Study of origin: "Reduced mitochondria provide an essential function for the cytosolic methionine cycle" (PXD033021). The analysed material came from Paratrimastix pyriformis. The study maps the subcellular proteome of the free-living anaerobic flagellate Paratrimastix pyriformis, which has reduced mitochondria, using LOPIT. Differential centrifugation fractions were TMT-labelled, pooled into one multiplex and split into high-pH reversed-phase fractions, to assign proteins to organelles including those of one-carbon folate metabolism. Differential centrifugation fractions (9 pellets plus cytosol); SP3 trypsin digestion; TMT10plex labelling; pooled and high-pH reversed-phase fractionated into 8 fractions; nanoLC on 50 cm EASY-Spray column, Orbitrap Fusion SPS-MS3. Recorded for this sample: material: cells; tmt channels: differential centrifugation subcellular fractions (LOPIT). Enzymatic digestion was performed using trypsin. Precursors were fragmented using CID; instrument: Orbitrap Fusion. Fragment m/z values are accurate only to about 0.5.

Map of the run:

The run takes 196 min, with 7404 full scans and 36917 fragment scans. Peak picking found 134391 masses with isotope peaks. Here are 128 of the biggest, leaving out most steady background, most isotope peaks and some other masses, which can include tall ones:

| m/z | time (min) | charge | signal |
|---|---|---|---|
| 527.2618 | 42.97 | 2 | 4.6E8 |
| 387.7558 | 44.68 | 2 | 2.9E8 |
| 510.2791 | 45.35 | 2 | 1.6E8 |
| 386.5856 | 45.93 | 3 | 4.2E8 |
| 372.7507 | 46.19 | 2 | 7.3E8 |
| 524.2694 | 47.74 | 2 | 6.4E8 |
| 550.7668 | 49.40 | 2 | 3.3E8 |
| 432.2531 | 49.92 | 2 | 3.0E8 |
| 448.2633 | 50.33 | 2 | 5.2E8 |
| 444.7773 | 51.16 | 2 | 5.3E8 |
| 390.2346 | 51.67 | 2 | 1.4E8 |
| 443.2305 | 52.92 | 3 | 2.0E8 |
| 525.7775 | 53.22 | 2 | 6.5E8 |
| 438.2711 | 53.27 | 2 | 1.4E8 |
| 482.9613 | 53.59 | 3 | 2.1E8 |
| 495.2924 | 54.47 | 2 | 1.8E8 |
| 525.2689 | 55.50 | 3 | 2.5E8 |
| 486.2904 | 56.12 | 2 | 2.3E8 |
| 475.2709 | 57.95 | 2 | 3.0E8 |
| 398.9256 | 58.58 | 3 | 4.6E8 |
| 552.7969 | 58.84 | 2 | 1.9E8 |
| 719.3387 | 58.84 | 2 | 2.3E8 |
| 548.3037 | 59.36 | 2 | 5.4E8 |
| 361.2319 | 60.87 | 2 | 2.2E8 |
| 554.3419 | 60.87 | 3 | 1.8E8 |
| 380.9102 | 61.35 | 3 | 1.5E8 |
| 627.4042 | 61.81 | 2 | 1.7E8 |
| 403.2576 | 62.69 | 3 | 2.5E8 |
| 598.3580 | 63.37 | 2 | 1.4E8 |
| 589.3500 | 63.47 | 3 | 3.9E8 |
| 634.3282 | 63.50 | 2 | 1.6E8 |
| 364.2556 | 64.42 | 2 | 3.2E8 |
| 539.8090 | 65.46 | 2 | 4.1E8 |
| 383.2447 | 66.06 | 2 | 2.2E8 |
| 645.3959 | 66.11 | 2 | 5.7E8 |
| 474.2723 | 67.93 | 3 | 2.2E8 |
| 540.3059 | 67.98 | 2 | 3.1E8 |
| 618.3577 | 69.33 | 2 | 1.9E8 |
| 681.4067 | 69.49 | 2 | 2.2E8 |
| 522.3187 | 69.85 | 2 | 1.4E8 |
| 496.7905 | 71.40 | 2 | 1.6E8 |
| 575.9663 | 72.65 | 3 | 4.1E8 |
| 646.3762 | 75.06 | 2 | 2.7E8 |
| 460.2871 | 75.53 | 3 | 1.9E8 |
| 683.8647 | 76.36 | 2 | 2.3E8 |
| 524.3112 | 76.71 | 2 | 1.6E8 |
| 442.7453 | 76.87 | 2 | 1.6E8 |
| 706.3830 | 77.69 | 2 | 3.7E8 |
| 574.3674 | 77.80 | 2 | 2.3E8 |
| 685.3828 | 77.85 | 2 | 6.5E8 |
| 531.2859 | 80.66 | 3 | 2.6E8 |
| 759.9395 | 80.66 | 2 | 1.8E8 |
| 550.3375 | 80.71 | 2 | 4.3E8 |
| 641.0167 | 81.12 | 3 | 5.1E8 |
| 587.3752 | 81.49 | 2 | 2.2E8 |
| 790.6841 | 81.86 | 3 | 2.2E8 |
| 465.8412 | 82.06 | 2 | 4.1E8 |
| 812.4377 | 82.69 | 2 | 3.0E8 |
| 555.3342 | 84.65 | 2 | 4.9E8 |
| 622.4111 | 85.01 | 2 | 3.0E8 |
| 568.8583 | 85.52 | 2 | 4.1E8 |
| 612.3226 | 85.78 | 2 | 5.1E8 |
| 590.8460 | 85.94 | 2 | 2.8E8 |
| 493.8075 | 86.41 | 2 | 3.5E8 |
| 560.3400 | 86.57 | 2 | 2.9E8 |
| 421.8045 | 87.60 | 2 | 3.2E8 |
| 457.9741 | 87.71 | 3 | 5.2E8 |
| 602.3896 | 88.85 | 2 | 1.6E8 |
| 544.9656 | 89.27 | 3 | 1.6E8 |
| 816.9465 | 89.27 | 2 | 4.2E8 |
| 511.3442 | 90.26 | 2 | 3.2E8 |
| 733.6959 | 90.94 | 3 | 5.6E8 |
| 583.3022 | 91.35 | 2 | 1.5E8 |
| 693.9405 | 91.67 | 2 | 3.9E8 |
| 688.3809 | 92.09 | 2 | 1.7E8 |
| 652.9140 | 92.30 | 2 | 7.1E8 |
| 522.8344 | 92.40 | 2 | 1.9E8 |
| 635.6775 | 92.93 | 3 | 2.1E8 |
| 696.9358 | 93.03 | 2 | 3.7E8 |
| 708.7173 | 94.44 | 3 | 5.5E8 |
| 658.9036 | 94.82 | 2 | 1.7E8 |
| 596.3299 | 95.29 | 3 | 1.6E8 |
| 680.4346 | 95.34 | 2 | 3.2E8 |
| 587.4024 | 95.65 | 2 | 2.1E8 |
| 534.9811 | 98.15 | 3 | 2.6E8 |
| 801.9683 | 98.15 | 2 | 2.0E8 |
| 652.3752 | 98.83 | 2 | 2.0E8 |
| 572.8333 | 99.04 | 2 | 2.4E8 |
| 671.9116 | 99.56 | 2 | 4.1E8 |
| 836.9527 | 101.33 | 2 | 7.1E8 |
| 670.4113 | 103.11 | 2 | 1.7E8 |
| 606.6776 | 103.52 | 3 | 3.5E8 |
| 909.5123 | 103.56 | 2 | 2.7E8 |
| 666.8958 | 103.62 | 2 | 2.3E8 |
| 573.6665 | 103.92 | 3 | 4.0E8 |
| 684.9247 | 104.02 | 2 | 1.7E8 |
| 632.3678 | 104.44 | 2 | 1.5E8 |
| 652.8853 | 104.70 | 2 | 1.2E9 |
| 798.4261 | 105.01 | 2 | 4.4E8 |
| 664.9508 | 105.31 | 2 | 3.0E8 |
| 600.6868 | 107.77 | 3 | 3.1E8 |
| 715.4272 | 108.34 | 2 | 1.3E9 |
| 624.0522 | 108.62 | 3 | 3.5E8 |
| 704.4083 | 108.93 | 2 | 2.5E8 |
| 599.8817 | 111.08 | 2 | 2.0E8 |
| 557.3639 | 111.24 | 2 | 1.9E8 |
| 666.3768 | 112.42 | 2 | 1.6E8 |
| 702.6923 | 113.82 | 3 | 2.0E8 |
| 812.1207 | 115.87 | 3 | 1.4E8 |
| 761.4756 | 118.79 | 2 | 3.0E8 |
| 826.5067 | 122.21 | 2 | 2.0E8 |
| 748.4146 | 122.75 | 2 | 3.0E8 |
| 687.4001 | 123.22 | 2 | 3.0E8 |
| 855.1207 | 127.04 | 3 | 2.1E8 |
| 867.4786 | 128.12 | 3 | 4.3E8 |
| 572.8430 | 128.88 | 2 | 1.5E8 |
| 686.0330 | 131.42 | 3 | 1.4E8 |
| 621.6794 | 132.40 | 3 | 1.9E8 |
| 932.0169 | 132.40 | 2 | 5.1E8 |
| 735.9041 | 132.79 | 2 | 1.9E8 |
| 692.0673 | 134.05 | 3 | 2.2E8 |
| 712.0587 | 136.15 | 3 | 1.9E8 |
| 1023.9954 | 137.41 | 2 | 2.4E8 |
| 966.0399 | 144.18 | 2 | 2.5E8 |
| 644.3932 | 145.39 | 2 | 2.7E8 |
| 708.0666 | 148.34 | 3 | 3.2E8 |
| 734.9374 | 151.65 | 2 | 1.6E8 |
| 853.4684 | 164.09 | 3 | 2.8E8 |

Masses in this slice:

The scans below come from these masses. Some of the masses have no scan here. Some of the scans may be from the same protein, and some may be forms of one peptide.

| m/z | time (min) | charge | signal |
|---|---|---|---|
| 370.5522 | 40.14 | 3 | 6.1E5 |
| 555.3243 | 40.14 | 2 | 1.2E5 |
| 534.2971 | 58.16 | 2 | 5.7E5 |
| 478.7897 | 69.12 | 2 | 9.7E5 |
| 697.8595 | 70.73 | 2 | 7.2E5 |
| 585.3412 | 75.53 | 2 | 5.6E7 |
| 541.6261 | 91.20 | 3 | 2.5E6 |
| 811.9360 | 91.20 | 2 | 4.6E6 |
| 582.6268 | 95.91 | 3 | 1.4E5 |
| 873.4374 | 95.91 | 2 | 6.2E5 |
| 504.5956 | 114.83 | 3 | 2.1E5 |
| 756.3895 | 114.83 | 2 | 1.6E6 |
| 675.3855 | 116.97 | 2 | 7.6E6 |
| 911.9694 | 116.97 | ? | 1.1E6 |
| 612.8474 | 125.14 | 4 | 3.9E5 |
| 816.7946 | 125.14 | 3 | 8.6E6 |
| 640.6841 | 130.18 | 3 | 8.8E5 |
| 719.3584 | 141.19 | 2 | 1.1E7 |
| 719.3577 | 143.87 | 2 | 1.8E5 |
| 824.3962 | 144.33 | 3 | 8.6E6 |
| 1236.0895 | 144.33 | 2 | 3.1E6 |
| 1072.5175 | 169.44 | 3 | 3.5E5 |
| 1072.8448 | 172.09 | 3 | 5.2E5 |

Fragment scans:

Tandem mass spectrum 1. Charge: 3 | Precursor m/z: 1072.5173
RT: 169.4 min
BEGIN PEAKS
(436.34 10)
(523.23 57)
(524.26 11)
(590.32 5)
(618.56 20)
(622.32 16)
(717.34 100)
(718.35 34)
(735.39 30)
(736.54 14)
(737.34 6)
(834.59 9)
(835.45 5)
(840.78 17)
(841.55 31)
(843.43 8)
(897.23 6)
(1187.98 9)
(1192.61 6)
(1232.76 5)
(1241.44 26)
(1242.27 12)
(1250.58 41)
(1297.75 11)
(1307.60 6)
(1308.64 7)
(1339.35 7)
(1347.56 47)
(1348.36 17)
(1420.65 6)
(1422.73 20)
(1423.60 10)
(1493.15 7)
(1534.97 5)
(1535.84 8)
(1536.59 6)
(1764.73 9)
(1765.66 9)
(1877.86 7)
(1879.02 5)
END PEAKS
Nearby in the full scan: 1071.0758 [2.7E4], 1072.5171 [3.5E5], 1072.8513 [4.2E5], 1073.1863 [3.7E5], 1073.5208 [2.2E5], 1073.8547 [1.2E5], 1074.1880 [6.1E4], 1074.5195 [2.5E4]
Best hit: [TMT6plex]-IGAFVPC[Carbamidomethyl]DGC[Carbamidomethyl]LNFIDDNDEVLVSGFGR
Reliability: 90%
From: 40S ribosomal protein S23 (PAPYR_5331, A0ABQ8UK59)
Fragment annotation: [(436.34, "y4"), (523.23, "y5"), (622.32, "y6"), (735.39, "y7"), (834.59, "y8"), (1307.60, "y12"), (1422.73, "y13"), (1535.84, "y14"), (618.56, "b4"), (717.34, "b5"), (840.78, "b13²⁺"), (1297.75, "b21²⁺"), (1347.56, "b22²⁺"), (1493.15, "b25²⁺"), (590.32, "a4"), (1241.44, "b20²⁺ or y22-H2O²⁺"), (524.26, "y5 iso1"), (718.35, "b5 iso1"), (736.54, "y7 iso1"), (835.45, "y8 iso1"), (1423.60, "y13 iso1")]

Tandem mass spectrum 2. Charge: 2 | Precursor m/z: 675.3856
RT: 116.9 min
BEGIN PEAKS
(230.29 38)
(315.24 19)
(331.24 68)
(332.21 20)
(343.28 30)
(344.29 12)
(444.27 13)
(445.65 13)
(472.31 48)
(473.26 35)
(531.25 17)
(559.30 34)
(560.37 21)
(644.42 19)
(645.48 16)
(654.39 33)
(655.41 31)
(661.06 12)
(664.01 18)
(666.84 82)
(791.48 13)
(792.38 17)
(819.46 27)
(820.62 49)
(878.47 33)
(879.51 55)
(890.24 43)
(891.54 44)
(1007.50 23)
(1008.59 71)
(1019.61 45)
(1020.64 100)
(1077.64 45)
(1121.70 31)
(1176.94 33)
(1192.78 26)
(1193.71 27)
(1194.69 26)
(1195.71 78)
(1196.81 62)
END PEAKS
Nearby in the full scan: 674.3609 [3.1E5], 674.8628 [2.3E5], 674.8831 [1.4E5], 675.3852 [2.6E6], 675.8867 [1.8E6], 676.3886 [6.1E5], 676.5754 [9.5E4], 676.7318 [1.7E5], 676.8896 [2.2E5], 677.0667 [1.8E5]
Best hit: [TMT6plex]-LESIFAEGVR
Reliability: 99%
From: protein-tyrosine-phosphatase (PAPYR_3246, A0ABQ8UN49)
Fragment annotation: [(331.24, "y3"), (531.25, "y5"), (791.48, "y7"), (878.47, "y8"), (1007.50, "y9"), (343.28, "b1"), (472.31, "b2"), (559.30, "b3"), (819.46, "b5"), (1019.61, "b7"), (654.39, "b4-H2O"), (315.24, "a1"), (444.27, "a2"), (644.42, "a4"), (666.84, "prec-H2O²⁺")]

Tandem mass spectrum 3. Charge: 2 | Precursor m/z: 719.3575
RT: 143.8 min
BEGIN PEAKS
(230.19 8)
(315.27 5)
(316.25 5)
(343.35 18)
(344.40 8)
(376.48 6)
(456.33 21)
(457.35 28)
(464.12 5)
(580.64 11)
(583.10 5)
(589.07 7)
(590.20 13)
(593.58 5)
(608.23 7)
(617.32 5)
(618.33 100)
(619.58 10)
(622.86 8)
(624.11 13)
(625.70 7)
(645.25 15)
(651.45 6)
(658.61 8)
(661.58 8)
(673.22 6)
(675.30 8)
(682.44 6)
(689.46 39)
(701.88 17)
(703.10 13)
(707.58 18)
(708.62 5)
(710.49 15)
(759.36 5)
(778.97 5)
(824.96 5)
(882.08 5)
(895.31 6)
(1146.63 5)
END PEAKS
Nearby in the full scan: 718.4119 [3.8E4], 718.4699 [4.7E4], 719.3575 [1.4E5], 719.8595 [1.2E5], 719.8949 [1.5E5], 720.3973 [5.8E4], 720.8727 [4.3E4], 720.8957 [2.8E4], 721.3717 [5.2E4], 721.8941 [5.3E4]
Best hit: [TMT6plex]-IGAFVPC[Carbamidomethyl]DGC[Carbamidomethyl]L
Reliability: 98%
From: 40S ribosomal protein S23 (PAPYR_5331, A0ABQ8UK59)
Fragment annotation: [(464.12, "y4"), (624.11, "y5"), (343.35, "b1"), (618.33, "b4"), (1146.63, "b9"), (315.27, "a1"), (590.20, "a4"), (689.46, "a5"), (710.49, "prec-H2O²⁺")]

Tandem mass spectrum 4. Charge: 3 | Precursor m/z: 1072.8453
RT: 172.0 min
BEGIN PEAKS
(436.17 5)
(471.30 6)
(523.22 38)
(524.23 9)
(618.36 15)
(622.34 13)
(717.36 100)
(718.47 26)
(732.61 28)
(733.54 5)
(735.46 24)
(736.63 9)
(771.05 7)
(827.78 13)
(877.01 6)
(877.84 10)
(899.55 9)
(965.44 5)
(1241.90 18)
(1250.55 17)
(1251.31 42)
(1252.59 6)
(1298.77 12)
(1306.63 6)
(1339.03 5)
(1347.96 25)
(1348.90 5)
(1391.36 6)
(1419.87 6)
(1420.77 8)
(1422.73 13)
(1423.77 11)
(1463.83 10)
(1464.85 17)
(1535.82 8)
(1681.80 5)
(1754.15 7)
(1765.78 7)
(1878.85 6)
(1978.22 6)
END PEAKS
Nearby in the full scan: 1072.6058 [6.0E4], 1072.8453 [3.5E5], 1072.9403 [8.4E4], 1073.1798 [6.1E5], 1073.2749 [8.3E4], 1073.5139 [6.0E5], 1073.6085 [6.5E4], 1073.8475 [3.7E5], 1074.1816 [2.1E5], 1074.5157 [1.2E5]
Relative to scan 1, the neutral mass is about 0.98 Da heavier. Recurring here: that scan's b5, b22²⁺, y4, y5, y6, y7, y13 and y14.
Best hit: [TMT6plex]-IGAFVPC[Carbamidomethyl]DGC[Carbamidomethyl]LN[Deamidated]FIDDNDEVLVSGFGR
Reliability: 75%
From: 40S ribosomal protein S23 (PAPYR_5331, A0ABQ8UK59), if the peptide is right
Fragment annotation: [(436.17, "y4"), (523.22, "y5"), (622.34, "y6"), (735.46, "y7"), (1422.73, "y13"), (1535.82, "y14"), (899.55, "y16²⁺"), (1250.55, "y22²⁺"), (471.30, "b3"), (618.36, "b4"), (717.36, "b5"), (1306.63, "b10"), (1681.80, "b13"), (1347.96, "b22²⁺"), (1391.36, "b23²⁺"), (1241.90, "b20²⁺ or y22-H2O²⁺"), (524.23, "y5 iso1"), (718.47, "b5 iso1"), (736.63, "y7 iso1"), (1423.77, "y13 iso1")]

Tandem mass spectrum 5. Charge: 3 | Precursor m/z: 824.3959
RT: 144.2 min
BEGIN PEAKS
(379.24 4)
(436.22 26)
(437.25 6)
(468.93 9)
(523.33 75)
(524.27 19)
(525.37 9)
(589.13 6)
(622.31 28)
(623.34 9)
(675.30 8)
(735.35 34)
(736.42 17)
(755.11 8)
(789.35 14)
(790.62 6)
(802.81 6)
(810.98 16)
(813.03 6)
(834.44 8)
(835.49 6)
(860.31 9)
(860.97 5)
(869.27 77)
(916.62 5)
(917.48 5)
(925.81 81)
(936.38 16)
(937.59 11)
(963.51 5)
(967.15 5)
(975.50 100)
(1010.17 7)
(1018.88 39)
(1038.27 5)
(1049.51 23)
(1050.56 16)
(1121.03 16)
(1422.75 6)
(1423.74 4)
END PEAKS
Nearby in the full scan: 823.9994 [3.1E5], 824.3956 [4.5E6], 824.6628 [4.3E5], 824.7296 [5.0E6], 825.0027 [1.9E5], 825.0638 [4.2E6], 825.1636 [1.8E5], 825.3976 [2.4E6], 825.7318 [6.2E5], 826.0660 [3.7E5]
Compared with scan 1, the neutral mass is about 744.36 Da lighter. Shared peaks include scan 1's y4, y5, y6, y7, y8 and y13. Shifted by that mass, divided by the ion's charge: that scan's b13²⁺ to 468.93 (b6²⁺ here), b21²⁺ to 925.81 (b14²⁺ here).
Best hit: [TMT6plex]-DGC[Carbamidomethyl]LNFIDDNDEVLVSGFGR
Reliability: 99%
From: 40S ribosomal protein S23 (PAPYR_5331, A0ABQ8UK59)
Fragment annotation: [(379.24, "y3"), (436.22, "y4"), (523.33, "y5"), (622.31, "y6"), (735.35, "y7"), (834.44, "y8"), (963.51, "y9"), (1422.75, "y13"), (675.30, "b4"), (789.35, "b5"), (936.38, "b6"), (468.93, "b6²⁺"), (1049.51, "b7"), (755.11, "b11²⁺"), (869.27, "b13²⁺"), (925.81, "b14²⁺"), (1018.88, "b16²⁺"), (916.62, "b14-H2O²⁺"), (860.31, "b13-H2O²⁺ or b13-NH3²⁺"), (437.25, "y4 iso1"), (524.27, "y5 iso1"), (623.34, "y6 iso1"), (736.42, "y7 iso1"), (835.49, "y8 iso1"), (1050.56, "b7 iso1"), (1423.74, "y13 iso1")]

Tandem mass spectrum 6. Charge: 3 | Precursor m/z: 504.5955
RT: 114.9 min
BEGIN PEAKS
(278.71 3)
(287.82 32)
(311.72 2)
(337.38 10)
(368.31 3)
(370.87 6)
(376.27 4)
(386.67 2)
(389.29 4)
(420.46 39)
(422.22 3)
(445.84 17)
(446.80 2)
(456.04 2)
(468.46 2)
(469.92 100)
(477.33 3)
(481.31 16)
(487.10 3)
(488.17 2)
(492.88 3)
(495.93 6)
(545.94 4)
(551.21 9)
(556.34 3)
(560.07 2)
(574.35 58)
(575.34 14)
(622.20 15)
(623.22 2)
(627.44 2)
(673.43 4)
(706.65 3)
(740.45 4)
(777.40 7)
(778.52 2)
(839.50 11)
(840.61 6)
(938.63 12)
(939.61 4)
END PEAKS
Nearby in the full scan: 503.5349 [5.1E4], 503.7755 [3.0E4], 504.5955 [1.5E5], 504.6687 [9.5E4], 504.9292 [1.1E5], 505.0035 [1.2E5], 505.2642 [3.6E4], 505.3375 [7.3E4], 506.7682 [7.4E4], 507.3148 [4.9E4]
Best hit: [TMT6plex]-SLFEAIAEC[Carbamidomethyl]SR
Reliability: 90%
From: Xanthine and CO dehydrogenases maturation factor (PAPYR_7998, A0ABQ8UF04)
Fragment annotation: [(422.22, "y3"), (551.21, "y4"), (622.20, "y5"), (368.31, "y6²⁺"), (777.40, "b5"), (389.29, "b5²⁺"), (445.84, "b6²⁺"), (481.31, "b7²⁺"), (545.94, "b8²⁺"), (623.22, "y5 iso1"), (778.52, "b5 iso1")]

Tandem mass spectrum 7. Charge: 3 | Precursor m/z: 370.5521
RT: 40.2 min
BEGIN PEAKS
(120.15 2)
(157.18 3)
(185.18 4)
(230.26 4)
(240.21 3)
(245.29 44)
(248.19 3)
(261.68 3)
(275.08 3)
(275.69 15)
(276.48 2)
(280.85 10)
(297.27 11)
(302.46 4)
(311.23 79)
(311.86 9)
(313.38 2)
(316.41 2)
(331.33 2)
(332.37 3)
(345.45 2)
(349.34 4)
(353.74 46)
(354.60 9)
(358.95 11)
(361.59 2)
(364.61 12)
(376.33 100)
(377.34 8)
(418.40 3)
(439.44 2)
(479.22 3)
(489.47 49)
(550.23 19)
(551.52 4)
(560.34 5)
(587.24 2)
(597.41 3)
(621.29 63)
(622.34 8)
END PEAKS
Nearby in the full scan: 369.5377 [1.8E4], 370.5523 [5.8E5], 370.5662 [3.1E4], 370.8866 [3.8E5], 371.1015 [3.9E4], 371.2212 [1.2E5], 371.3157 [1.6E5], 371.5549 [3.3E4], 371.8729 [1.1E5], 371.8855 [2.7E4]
Best hit: HHFGAALK[TMT6plex]
Reliability: 98%
From: 40S ribosomal protein S23 (PAPYR_5331, A0ABQ8UK59)
Fragment annotation: [(376.33, "y1"), (489.47, "y2"), (245.29, "y2²⁺"), (560.34, "y3"), (280.85, "y3²⁺"), (316.41, "y4²⁺"), (418.40, "y6²⁺"), (275.08, "b2"), (479.22, "b4"), (240.21, "b4²⁺"), (550.23, "b5"), (275.69, "b5²⁺"), (621.29, "b6"), (311.23, "b6²⁺"), (358.95, "b7-H2O²⁺"), (364.61, "prec-H2O³⁺"), (120.15, "imm. F"), (377.34, "y1 iso1"), (622.34, "b6 iso1")]

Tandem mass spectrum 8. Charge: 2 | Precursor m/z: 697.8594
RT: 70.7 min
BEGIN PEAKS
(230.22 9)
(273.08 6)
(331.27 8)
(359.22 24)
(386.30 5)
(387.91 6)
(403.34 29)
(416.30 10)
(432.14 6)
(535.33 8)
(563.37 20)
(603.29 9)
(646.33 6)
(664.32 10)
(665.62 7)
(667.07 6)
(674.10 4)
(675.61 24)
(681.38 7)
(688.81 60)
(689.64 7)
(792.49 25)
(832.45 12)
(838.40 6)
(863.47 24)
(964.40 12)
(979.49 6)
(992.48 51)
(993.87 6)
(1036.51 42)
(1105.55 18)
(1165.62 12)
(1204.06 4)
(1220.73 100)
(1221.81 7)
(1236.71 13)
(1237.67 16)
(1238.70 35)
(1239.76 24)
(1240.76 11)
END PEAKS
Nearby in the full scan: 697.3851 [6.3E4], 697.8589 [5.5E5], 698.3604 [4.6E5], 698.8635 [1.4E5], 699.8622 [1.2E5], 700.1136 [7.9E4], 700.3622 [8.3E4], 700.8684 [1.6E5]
Best hit: [TMT6plex]-EGFTQAEIDR
Reliability: 99%
From: Xanthine and CO dehydrogenases maturation factor (PAPYR_7998, A0ABQ8UF04)
Fragment annotation: [(403.34, "y3"), (603.29, "y5"), (832.45, "y7"), (979.49, "y8"), (1036.51, "y9"), (359.22, "b1"), (416.30, "b2"), (563.37, "b3"), (664.32, "b4"), (792.49, "b5"), (863.47, "b6"), (992.48, "b7"), (1105.55, "b8"), (1220.73, "b9"), (273.08, "y2-NH3"), (386.30, "y3-NH3"), (646.33, "b4-H2O"), (331.27, "a1"), (535.33, "a3"), (688.81, "prec-H2O²⁺"), (1221.81, "b9 iso1")]

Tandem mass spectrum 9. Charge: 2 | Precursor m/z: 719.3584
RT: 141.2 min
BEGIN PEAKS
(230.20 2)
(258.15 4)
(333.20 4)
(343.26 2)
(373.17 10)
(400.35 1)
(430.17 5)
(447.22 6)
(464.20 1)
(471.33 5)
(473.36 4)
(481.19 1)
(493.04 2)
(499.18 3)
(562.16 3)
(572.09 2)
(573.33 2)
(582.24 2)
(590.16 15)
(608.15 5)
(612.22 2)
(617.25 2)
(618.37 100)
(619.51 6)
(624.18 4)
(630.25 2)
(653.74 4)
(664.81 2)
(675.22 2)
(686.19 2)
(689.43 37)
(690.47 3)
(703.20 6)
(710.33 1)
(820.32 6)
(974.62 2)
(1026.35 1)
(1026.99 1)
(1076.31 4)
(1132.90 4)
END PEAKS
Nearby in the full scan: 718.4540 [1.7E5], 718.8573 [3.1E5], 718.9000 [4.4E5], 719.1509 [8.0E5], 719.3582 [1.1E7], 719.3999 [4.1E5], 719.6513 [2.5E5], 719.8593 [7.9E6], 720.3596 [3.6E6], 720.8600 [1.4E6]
Same precursor as scan 3, but 3 min earlier. Shared peaks include that scan's b1, b4, y4 and y5.
Best hit: [TMT6plex]-IGAFVPC[Carbamidomethyl]DGC[Carbamidomethyl]L
Reliability: 99%
From: 40S ribosomal protein S23 (PAPYR_5331, A0ABQ8UK59)
Fragment annotation: [(464.20, "y4"), (624.18, "y5"), (820.32, "y7"), (343.26, "b1"), (471.33, "b3"), (618.37, "b4"), (974.62, "b7"), (447.22, "y4-NH3"), (703.20, "y6-H2O"), (689.43, "a5"), (619.51, "b4 iso1")]

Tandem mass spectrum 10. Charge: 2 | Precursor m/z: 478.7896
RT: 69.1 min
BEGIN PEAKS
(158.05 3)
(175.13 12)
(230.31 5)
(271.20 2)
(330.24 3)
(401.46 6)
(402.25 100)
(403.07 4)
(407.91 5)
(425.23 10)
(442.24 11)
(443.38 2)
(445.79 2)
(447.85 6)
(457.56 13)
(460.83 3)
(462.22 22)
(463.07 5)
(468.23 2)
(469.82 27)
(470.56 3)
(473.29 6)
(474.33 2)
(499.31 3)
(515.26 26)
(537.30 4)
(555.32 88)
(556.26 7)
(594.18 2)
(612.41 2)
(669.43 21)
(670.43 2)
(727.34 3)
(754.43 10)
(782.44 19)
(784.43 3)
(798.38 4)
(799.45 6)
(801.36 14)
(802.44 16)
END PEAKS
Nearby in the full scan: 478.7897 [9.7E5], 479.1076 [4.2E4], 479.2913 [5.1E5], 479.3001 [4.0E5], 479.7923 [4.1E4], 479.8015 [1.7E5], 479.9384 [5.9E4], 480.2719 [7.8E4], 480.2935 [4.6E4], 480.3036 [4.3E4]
Best hit: [TMT6plex]-GDIPGIR
Reliability: 99%
From: 40S ribosomal protein S23 (PAPYR_5331, A0ABQ8UK59)
Fragment annotation: [(175.13, "y1"), (442.24, "y4"), (555.32, "y5"), (402.25, "b2"), (515.26, "b3"), (612.41, "b4"), (669.43, "b5"), (782.44, "b6"), (158.05, "y1-NH3"), (271.20, "y2-NH3"), (425.23, "y4-NH3"), (537.30, "y5-H2O"), (754.43, "a6"), (469.82, "prec-H2O²⁺"), (403.07, "b2 iso1"), (443.38, "y4 iso1"), (556.26, "y5 iso1")]

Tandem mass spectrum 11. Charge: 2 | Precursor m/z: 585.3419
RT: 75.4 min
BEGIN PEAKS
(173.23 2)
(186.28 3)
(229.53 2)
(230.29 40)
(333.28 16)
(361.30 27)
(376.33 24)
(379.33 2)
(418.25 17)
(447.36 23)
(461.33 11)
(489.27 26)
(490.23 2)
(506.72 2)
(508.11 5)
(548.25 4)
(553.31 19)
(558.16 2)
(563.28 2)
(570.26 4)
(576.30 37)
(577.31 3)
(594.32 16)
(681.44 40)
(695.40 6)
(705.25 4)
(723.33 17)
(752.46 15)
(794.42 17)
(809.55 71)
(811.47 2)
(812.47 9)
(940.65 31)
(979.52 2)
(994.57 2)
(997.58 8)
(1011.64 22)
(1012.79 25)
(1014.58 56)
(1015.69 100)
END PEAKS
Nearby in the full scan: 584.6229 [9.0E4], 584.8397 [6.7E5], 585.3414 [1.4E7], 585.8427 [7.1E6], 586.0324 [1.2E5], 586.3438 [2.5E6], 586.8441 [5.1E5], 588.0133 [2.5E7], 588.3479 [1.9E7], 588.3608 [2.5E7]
Best hit: [TMT6plex]-MGASFAK[TMT6plex]
Reliability: 99%
From: 40S ribosomal protein S23 (PAPYR_5331, A0ABQ8UK59)
Fragment annotation: [(376.33, "y1"), (447.36, "y2"), (594.32, "y3"), (681.44, "y4"), (752.46, "y5"), (809.55, "y6"), (361.30, "b1"), (418.25, "b2"), (489.27, "b3"), (723.33, "b5"), (794.42, "b6"), (558.16, "b4-H2O"), (705.25, "b5-H2O"), (333.28, "a1"), (461.33, "a3"), (548.25, "a4"), (695.40, "a5"), (490.23, "b3 iso1")]

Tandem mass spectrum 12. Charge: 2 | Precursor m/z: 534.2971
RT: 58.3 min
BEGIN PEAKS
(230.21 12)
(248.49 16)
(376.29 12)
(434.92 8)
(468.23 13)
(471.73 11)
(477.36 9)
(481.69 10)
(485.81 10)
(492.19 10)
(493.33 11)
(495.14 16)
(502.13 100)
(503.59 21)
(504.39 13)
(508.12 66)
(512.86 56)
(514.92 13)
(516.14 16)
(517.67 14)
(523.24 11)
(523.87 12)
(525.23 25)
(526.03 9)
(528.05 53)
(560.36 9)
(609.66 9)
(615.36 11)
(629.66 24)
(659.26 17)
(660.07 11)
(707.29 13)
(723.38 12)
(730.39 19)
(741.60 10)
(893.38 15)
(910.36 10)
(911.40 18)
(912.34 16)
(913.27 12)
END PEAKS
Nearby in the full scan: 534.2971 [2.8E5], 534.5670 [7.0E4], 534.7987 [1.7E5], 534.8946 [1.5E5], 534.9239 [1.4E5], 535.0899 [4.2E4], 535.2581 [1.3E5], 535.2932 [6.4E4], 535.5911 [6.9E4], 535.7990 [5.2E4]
Best hit: [TMT6plex]-MAQVAYR
Reliability: 70%
From: Cytidylyltransferase domain protein (PAPYR_1128, A0ABQ8UXI2), if the peptide is right
Fragment annotation: [(508.12, "y4"), (707.29, "y6"), (560.36, "b3"), (659.26, "b4"), (730.39, "b5"), (893.38, "b6"), (525.23, "prec-H2O²⁺")]

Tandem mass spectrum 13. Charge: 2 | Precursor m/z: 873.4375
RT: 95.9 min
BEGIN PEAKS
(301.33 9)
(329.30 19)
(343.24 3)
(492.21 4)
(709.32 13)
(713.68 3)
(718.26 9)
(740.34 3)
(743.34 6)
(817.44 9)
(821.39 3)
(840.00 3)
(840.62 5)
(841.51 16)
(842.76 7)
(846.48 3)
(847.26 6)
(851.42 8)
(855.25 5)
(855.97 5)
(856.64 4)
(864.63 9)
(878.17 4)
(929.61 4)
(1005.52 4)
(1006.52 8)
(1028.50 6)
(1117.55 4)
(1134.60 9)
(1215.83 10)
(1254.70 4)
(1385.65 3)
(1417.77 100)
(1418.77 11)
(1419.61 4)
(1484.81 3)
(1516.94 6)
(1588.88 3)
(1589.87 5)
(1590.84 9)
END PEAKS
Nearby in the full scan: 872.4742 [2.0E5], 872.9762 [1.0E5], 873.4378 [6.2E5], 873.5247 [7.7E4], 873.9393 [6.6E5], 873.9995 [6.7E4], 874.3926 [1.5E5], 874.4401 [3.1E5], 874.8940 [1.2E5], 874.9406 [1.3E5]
Best hit: [TMT6plex]-VPWQQC[Carbamidomethyl]PEMVSR
Reliability: 99%
From: DNA primase large subunit (PAPYR_8326, A0ABQ8UAU7)
Fragment annotation: [(492.21, "y4"), (718.26, "y6"), (1006.52, "y8"), (1134.60, "y9"), (1417.77, "y11"), (709.32, "y11²⁺"), (329.30, "b1"), (740.34, "b4"), (1028.50, "b6"), (1254.70, "b8"), (1385.65, "b9"), (1484.81, "b10"), (343.24, "y3-H2O"), (1117.55, "y9-NH3"), (851.42, "b5-NH3"), (301.33, "a1"), (840.62, "a5"), (864.63, "prec-H2O²⁺"), (1418.77, "y11 iso1")]

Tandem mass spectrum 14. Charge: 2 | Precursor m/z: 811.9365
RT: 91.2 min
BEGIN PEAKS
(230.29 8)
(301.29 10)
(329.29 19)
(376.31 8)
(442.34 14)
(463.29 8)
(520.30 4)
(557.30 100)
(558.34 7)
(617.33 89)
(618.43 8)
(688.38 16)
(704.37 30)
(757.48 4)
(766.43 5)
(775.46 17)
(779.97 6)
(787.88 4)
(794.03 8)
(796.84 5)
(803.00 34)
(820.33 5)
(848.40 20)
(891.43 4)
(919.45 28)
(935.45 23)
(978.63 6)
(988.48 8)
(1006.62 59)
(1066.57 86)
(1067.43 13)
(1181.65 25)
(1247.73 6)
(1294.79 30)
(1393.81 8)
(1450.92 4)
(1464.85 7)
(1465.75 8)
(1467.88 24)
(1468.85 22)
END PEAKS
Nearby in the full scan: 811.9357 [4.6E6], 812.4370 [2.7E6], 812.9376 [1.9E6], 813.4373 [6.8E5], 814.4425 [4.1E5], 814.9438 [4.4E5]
Best hit: [TMT6plex]-VLDMC[Carbamidomethyl]ASPGSK[TMT6plex]
Reliability: 99%
From: protein-tyrosine-phosphatase (PAPYR_3246, A0ABQ8UN49)
Fragment annotation: [(376.31, "y1"), (463.29, "y2"), (520.30, "y3"), (617.33, "y4"), (704.37, "y5"), (775.46, "y6"), (935.45, "y7"), (1066.57, "y8"), (1181.65, "y9"), (1294.79, "y10"), (329.29, "b1"), (442.34, "b2"), (557.30, "b3"), (688.38, "b4"), (848.40, "b5"), (919.45, "b6"), (1006.62, "b7"), (1247.73, "b10"), (757.48, "y6-H2O"), (988.48, "b7-H2O"), (301.29, "a1"), (820.33, "a5"), (891.43, "a6"), (978.63, "a7"), (803.00, "prec-H2O²⁺"), (558.34, "b3 iso1"), (618.43, "y4 iso1"), (1067.43, "y8 iso1")]

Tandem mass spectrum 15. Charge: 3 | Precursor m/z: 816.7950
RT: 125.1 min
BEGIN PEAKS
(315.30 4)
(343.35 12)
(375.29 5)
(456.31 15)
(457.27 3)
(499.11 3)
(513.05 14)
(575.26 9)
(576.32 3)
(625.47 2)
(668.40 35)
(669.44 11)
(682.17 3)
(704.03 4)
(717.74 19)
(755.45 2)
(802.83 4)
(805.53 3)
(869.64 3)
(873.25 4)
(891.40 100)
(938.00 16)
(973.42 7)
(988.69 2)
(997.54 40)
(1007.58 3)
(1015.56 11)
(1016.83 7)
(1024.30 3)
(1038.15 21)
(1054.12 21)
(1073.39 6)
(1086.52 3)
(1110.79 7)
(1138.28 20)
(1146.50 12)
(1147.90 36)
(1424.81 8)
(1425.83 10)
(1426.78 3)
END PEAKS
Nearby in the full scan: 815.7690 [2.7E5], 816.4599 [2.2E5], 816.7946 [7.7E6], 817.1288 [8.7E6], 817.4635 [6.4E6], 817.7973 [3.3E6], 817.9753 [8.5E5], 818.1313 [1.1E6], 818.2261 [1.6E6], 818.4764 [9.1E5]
Best hit: [TMT6plex]-LLPDSLRPAGLAPLTEAEAER
Reliability: 99%
From: protein-tyrosine-phosphatase (PAPYR_3246, A0ABQ8UN49)
Fragment annotation: [(375.29, "y3"), (575.26, "y5"), (805.53, "y7"), (1015.56, "y9"), (1086.52, "y10"), (1424.81, "y14"), (891.40, "y17²⁺"), (343.35, "b1"), (456.31, "b2"), (668.40, "b4"), (755.45, "b5"), (513.05, "b7²⁺"), (625.47, "b10²⁺"), (682.17, "b11²⁺"), (717.74, "b12²⁺"), (873.25, "b15²⁺"), (938.00, "b16²⁺"), (973.42, "b17²⁺"), (1073.39, "b19²⁺"), (704.03, "y14-H2O²⁺"), (1007.58, "b7-NH3"), (315.30, "a1"), (457.27, "b2 iso1"), (576.32, "y5 iso1"), (669.44, "b4 iso1")]

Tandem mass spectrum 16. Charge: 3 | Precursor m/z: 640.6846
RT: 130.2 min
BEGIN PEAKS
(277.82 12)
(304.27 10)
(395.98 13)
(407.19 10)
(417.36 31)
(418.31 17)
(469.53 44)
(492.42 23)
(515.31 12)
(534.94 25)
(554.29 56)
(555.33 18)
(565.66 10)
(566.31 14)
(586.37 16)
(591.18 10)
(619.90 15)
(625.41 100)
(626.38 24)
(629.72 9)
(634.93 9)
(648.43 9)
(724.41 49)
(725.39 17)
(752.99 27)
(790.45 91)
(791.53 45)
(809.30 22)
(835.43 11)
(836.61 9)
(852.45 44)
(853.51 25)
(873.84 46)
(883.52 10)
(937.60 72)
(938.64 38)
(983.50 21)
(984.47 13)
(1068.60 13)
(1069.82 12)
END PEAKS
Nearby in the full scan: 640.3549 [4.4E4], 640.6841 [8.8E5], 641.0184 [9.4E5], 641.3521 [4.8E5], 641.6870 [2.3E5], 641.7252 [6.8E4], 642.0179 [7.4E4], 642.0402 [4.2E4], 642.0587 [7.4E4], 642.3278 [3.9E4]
Best hit: [TMT6plex]-ALTAGFFMQVAHLER
Reliability: 99%
From: RNA helicase (PAPYR_278, A0ABQ8UVB4)
Fragment annotation: [(304.27, "y2"), (417.36, "y3"), (554.29, "y4"), (277.82, "y4²⁺"), (625.41, "y5"), (724.41, "y6"), (852.45, "y7"), (983.50, "y8"), (492.42, "y8²⁺"), (565.66, "y9²⁺"), (515.31, "b3"), (586.37, "b4"), (790.45, "b6"), (937.60, "b7"), (1068.60, "b8"), (534.94, "b8²⁺"), (648.43, "b10²⁺"), (809.30, "b13²⁺"), (873.84, "b14²⁺"), (835.43, "y7-NH3"), (469.53, "b7²⁺ or y12³⁺"), (634.93, "prec-H2O³⁺"), (555.33, "y4 iso1"), (626.38, "y5 iso1"), (725.39, "y6 iso1"), (791.53, "b6 iso1"), (853.51, "y7 iso1"), (938.64, "b7 iso1"), (984.47, "y8 iso1")]

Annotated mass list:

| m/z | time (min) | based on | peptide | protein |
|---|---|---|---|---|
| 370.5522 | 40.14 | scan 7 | HHFGAALK[TMT6plex] | 40S ribosomal protein S23 (A0ABQ8UK59) |
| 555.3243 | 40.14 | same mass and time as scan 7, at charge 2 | HHFGAALK[TMT6plex] | 40S ribosomal protein S23 (A0ABQ8UK59) |
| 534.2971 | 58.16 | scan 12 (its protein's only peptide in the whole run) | [TMT6plex]-MAQVAYR (uncertain) | Cytidylyltransferase domain protein (A0ABQ8UXI2), if the peptide is right (rests on one peptide) |
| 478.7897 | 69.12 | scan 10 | [TMT6plex]-GDIPGIR | 40S ribosomal protein S23 (A0ABQ8UK59) |
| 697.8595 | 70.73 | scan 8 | [TMT6plex]-EGFTQAEIDR | Xanthine and CO dehydrogenases maturation factor (A0ABQ8UF04) |
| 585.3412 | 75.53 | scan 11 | [TMT6plex]-MGASFAK[TMT6plex] | 40S ribosomal protein S23 (A0ABQ8UK59) |
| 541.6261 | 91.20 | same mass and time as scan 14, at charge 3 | [TMT6plex]-VLDMC[Carbamidomethyl]ASPGSK[TMT6plex] | protein-tyrosine-phosphatase (A0ABQ8UN49) |
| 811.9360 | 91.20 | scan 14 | [TMT6plex]-VLDMC[Carbamidomethyl]ASPGSK[TMT6plex] | protein-tyrosine-phosphatase (A0ABQ8UN49) |
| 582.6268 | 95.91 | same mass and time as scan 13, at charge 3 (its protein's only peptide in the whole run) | [TMT6plex]-VPWQQC[Carbamidomethyl]PEMVSR | DNA primase large subunit (A0ABQ8UAU7) (rests on one peptide) |
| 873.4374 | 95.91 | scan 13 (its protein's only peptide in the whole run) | [TMT6plex]-VPWQQC[Carbamidomethyl]PEMVSR | DNA primase large subunit (A0ABQ8UAU7) (rests on one peptide) |
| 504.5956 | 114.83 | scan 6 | [TMT6plex]-SLFEAIAEC[Carbamidomethyl]SR | Xanthine and CO dehydrogenases maturation factor (A0ABQ8UF04) |
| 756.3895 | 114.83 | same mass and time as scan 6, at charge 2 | [TMT6plex]-SLFEAIAEC[Carbamidomethyl]SR | Xanthine and CO dehydrogenases maturation factor (A0ABQ8UF04) |
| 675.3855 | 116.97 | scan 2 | [TMT6plex]-LESIFAEGVR | protein-tyrosine-phosphatase (A0ABQ8UN49) |
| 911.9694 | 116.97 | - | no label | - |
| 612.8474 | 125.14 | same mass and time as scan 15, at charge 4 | [TMT6plex]-LLPDSLRPAGLAPLTEAEAER | protein-tyrosine-phosphatase (A0ABQ8UN49) |
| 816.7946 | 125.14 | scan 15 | [TMT6plex]-LLPDSLRPAGLAPLTEAEAER | protein-tyrosine-phosphatase (A0ABQ8UN49) |
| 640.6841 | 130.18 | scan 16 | [TMT6plex]-ALTAGFFMQVAHLER | RNA helicase (A0ABQ8UVB4) |
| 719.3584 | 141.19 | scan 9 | [TMT6plex]-IGAFVPC[Carbamidomethyl]DGC[Carbamidomethyl]L | 40S ribosomal protein S23 (A0ABQ8UK59) |
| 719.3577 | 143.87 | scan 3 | [TMT6plex]-IGAFVPC[Carbamidomethyl]DGC[Carbamidomethyl]L | 40S ribosomal protein S23 (A0ABQ8UK59) |
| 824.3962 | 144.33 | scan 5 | [TMT6plex]-DGC[Carbamidomethyl]LNFIDDNDEVLVSGFGR | 40S ribosomal protein S23 (A0ABQ8UK59) |
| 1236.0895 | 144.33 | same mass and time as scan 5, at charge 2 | [TMT6plex]-DGC[Carbamidomethyl]LNFIDDNDEVLVSGFGR | 40S ribosomal protein S23 (A0ABQ8UK59) |
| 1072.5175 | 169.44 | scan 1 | [TMT6plex]-IGAFVPC[Carbamidomethyl]DGC[Carbamidomethyl]LNFIDDNDEVLVSGFGR | 40S ribosomal protein S23 (A0ABQ8UK59) |
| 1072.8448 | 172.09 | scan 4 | [TMT6plex]-IGAFVPC[Carbamidomethyl]DGC[Carbamidomethyl]LN[Deamidated]FIDDNDEVLVSGFGR (uncertain) | 40S ribosomal protein S23 (A0ABQ8UK59), if the peptide is right |

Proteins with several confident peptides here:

- Scans 1, 3, 5, 7, 9, 10 and 11: 6 peptides of 40S ribosomal protein S23 (PAPYR_5331, A0ABQ8UK59). These scans cover residues 543-550, 555-561, 594-620 and 626-632 of its 656 residues. Scan 4 may belong here too.
- Scans 2, 14 and 15: 3 peptides of protein-tyrosine-phosphatase (PAPYR_3246, A0ABQ8UN49). These scans cover residues 681-690, 772-782 and 853-873 of its 1615 residues.
- Scans 6 and 8: 2 peptides of Xanthine and CO dehydrogenases maturation factor (PAPYR_7998, A0ABQ8UF04). These scans cover residues 225-235 and 497-506 of its 557 residues.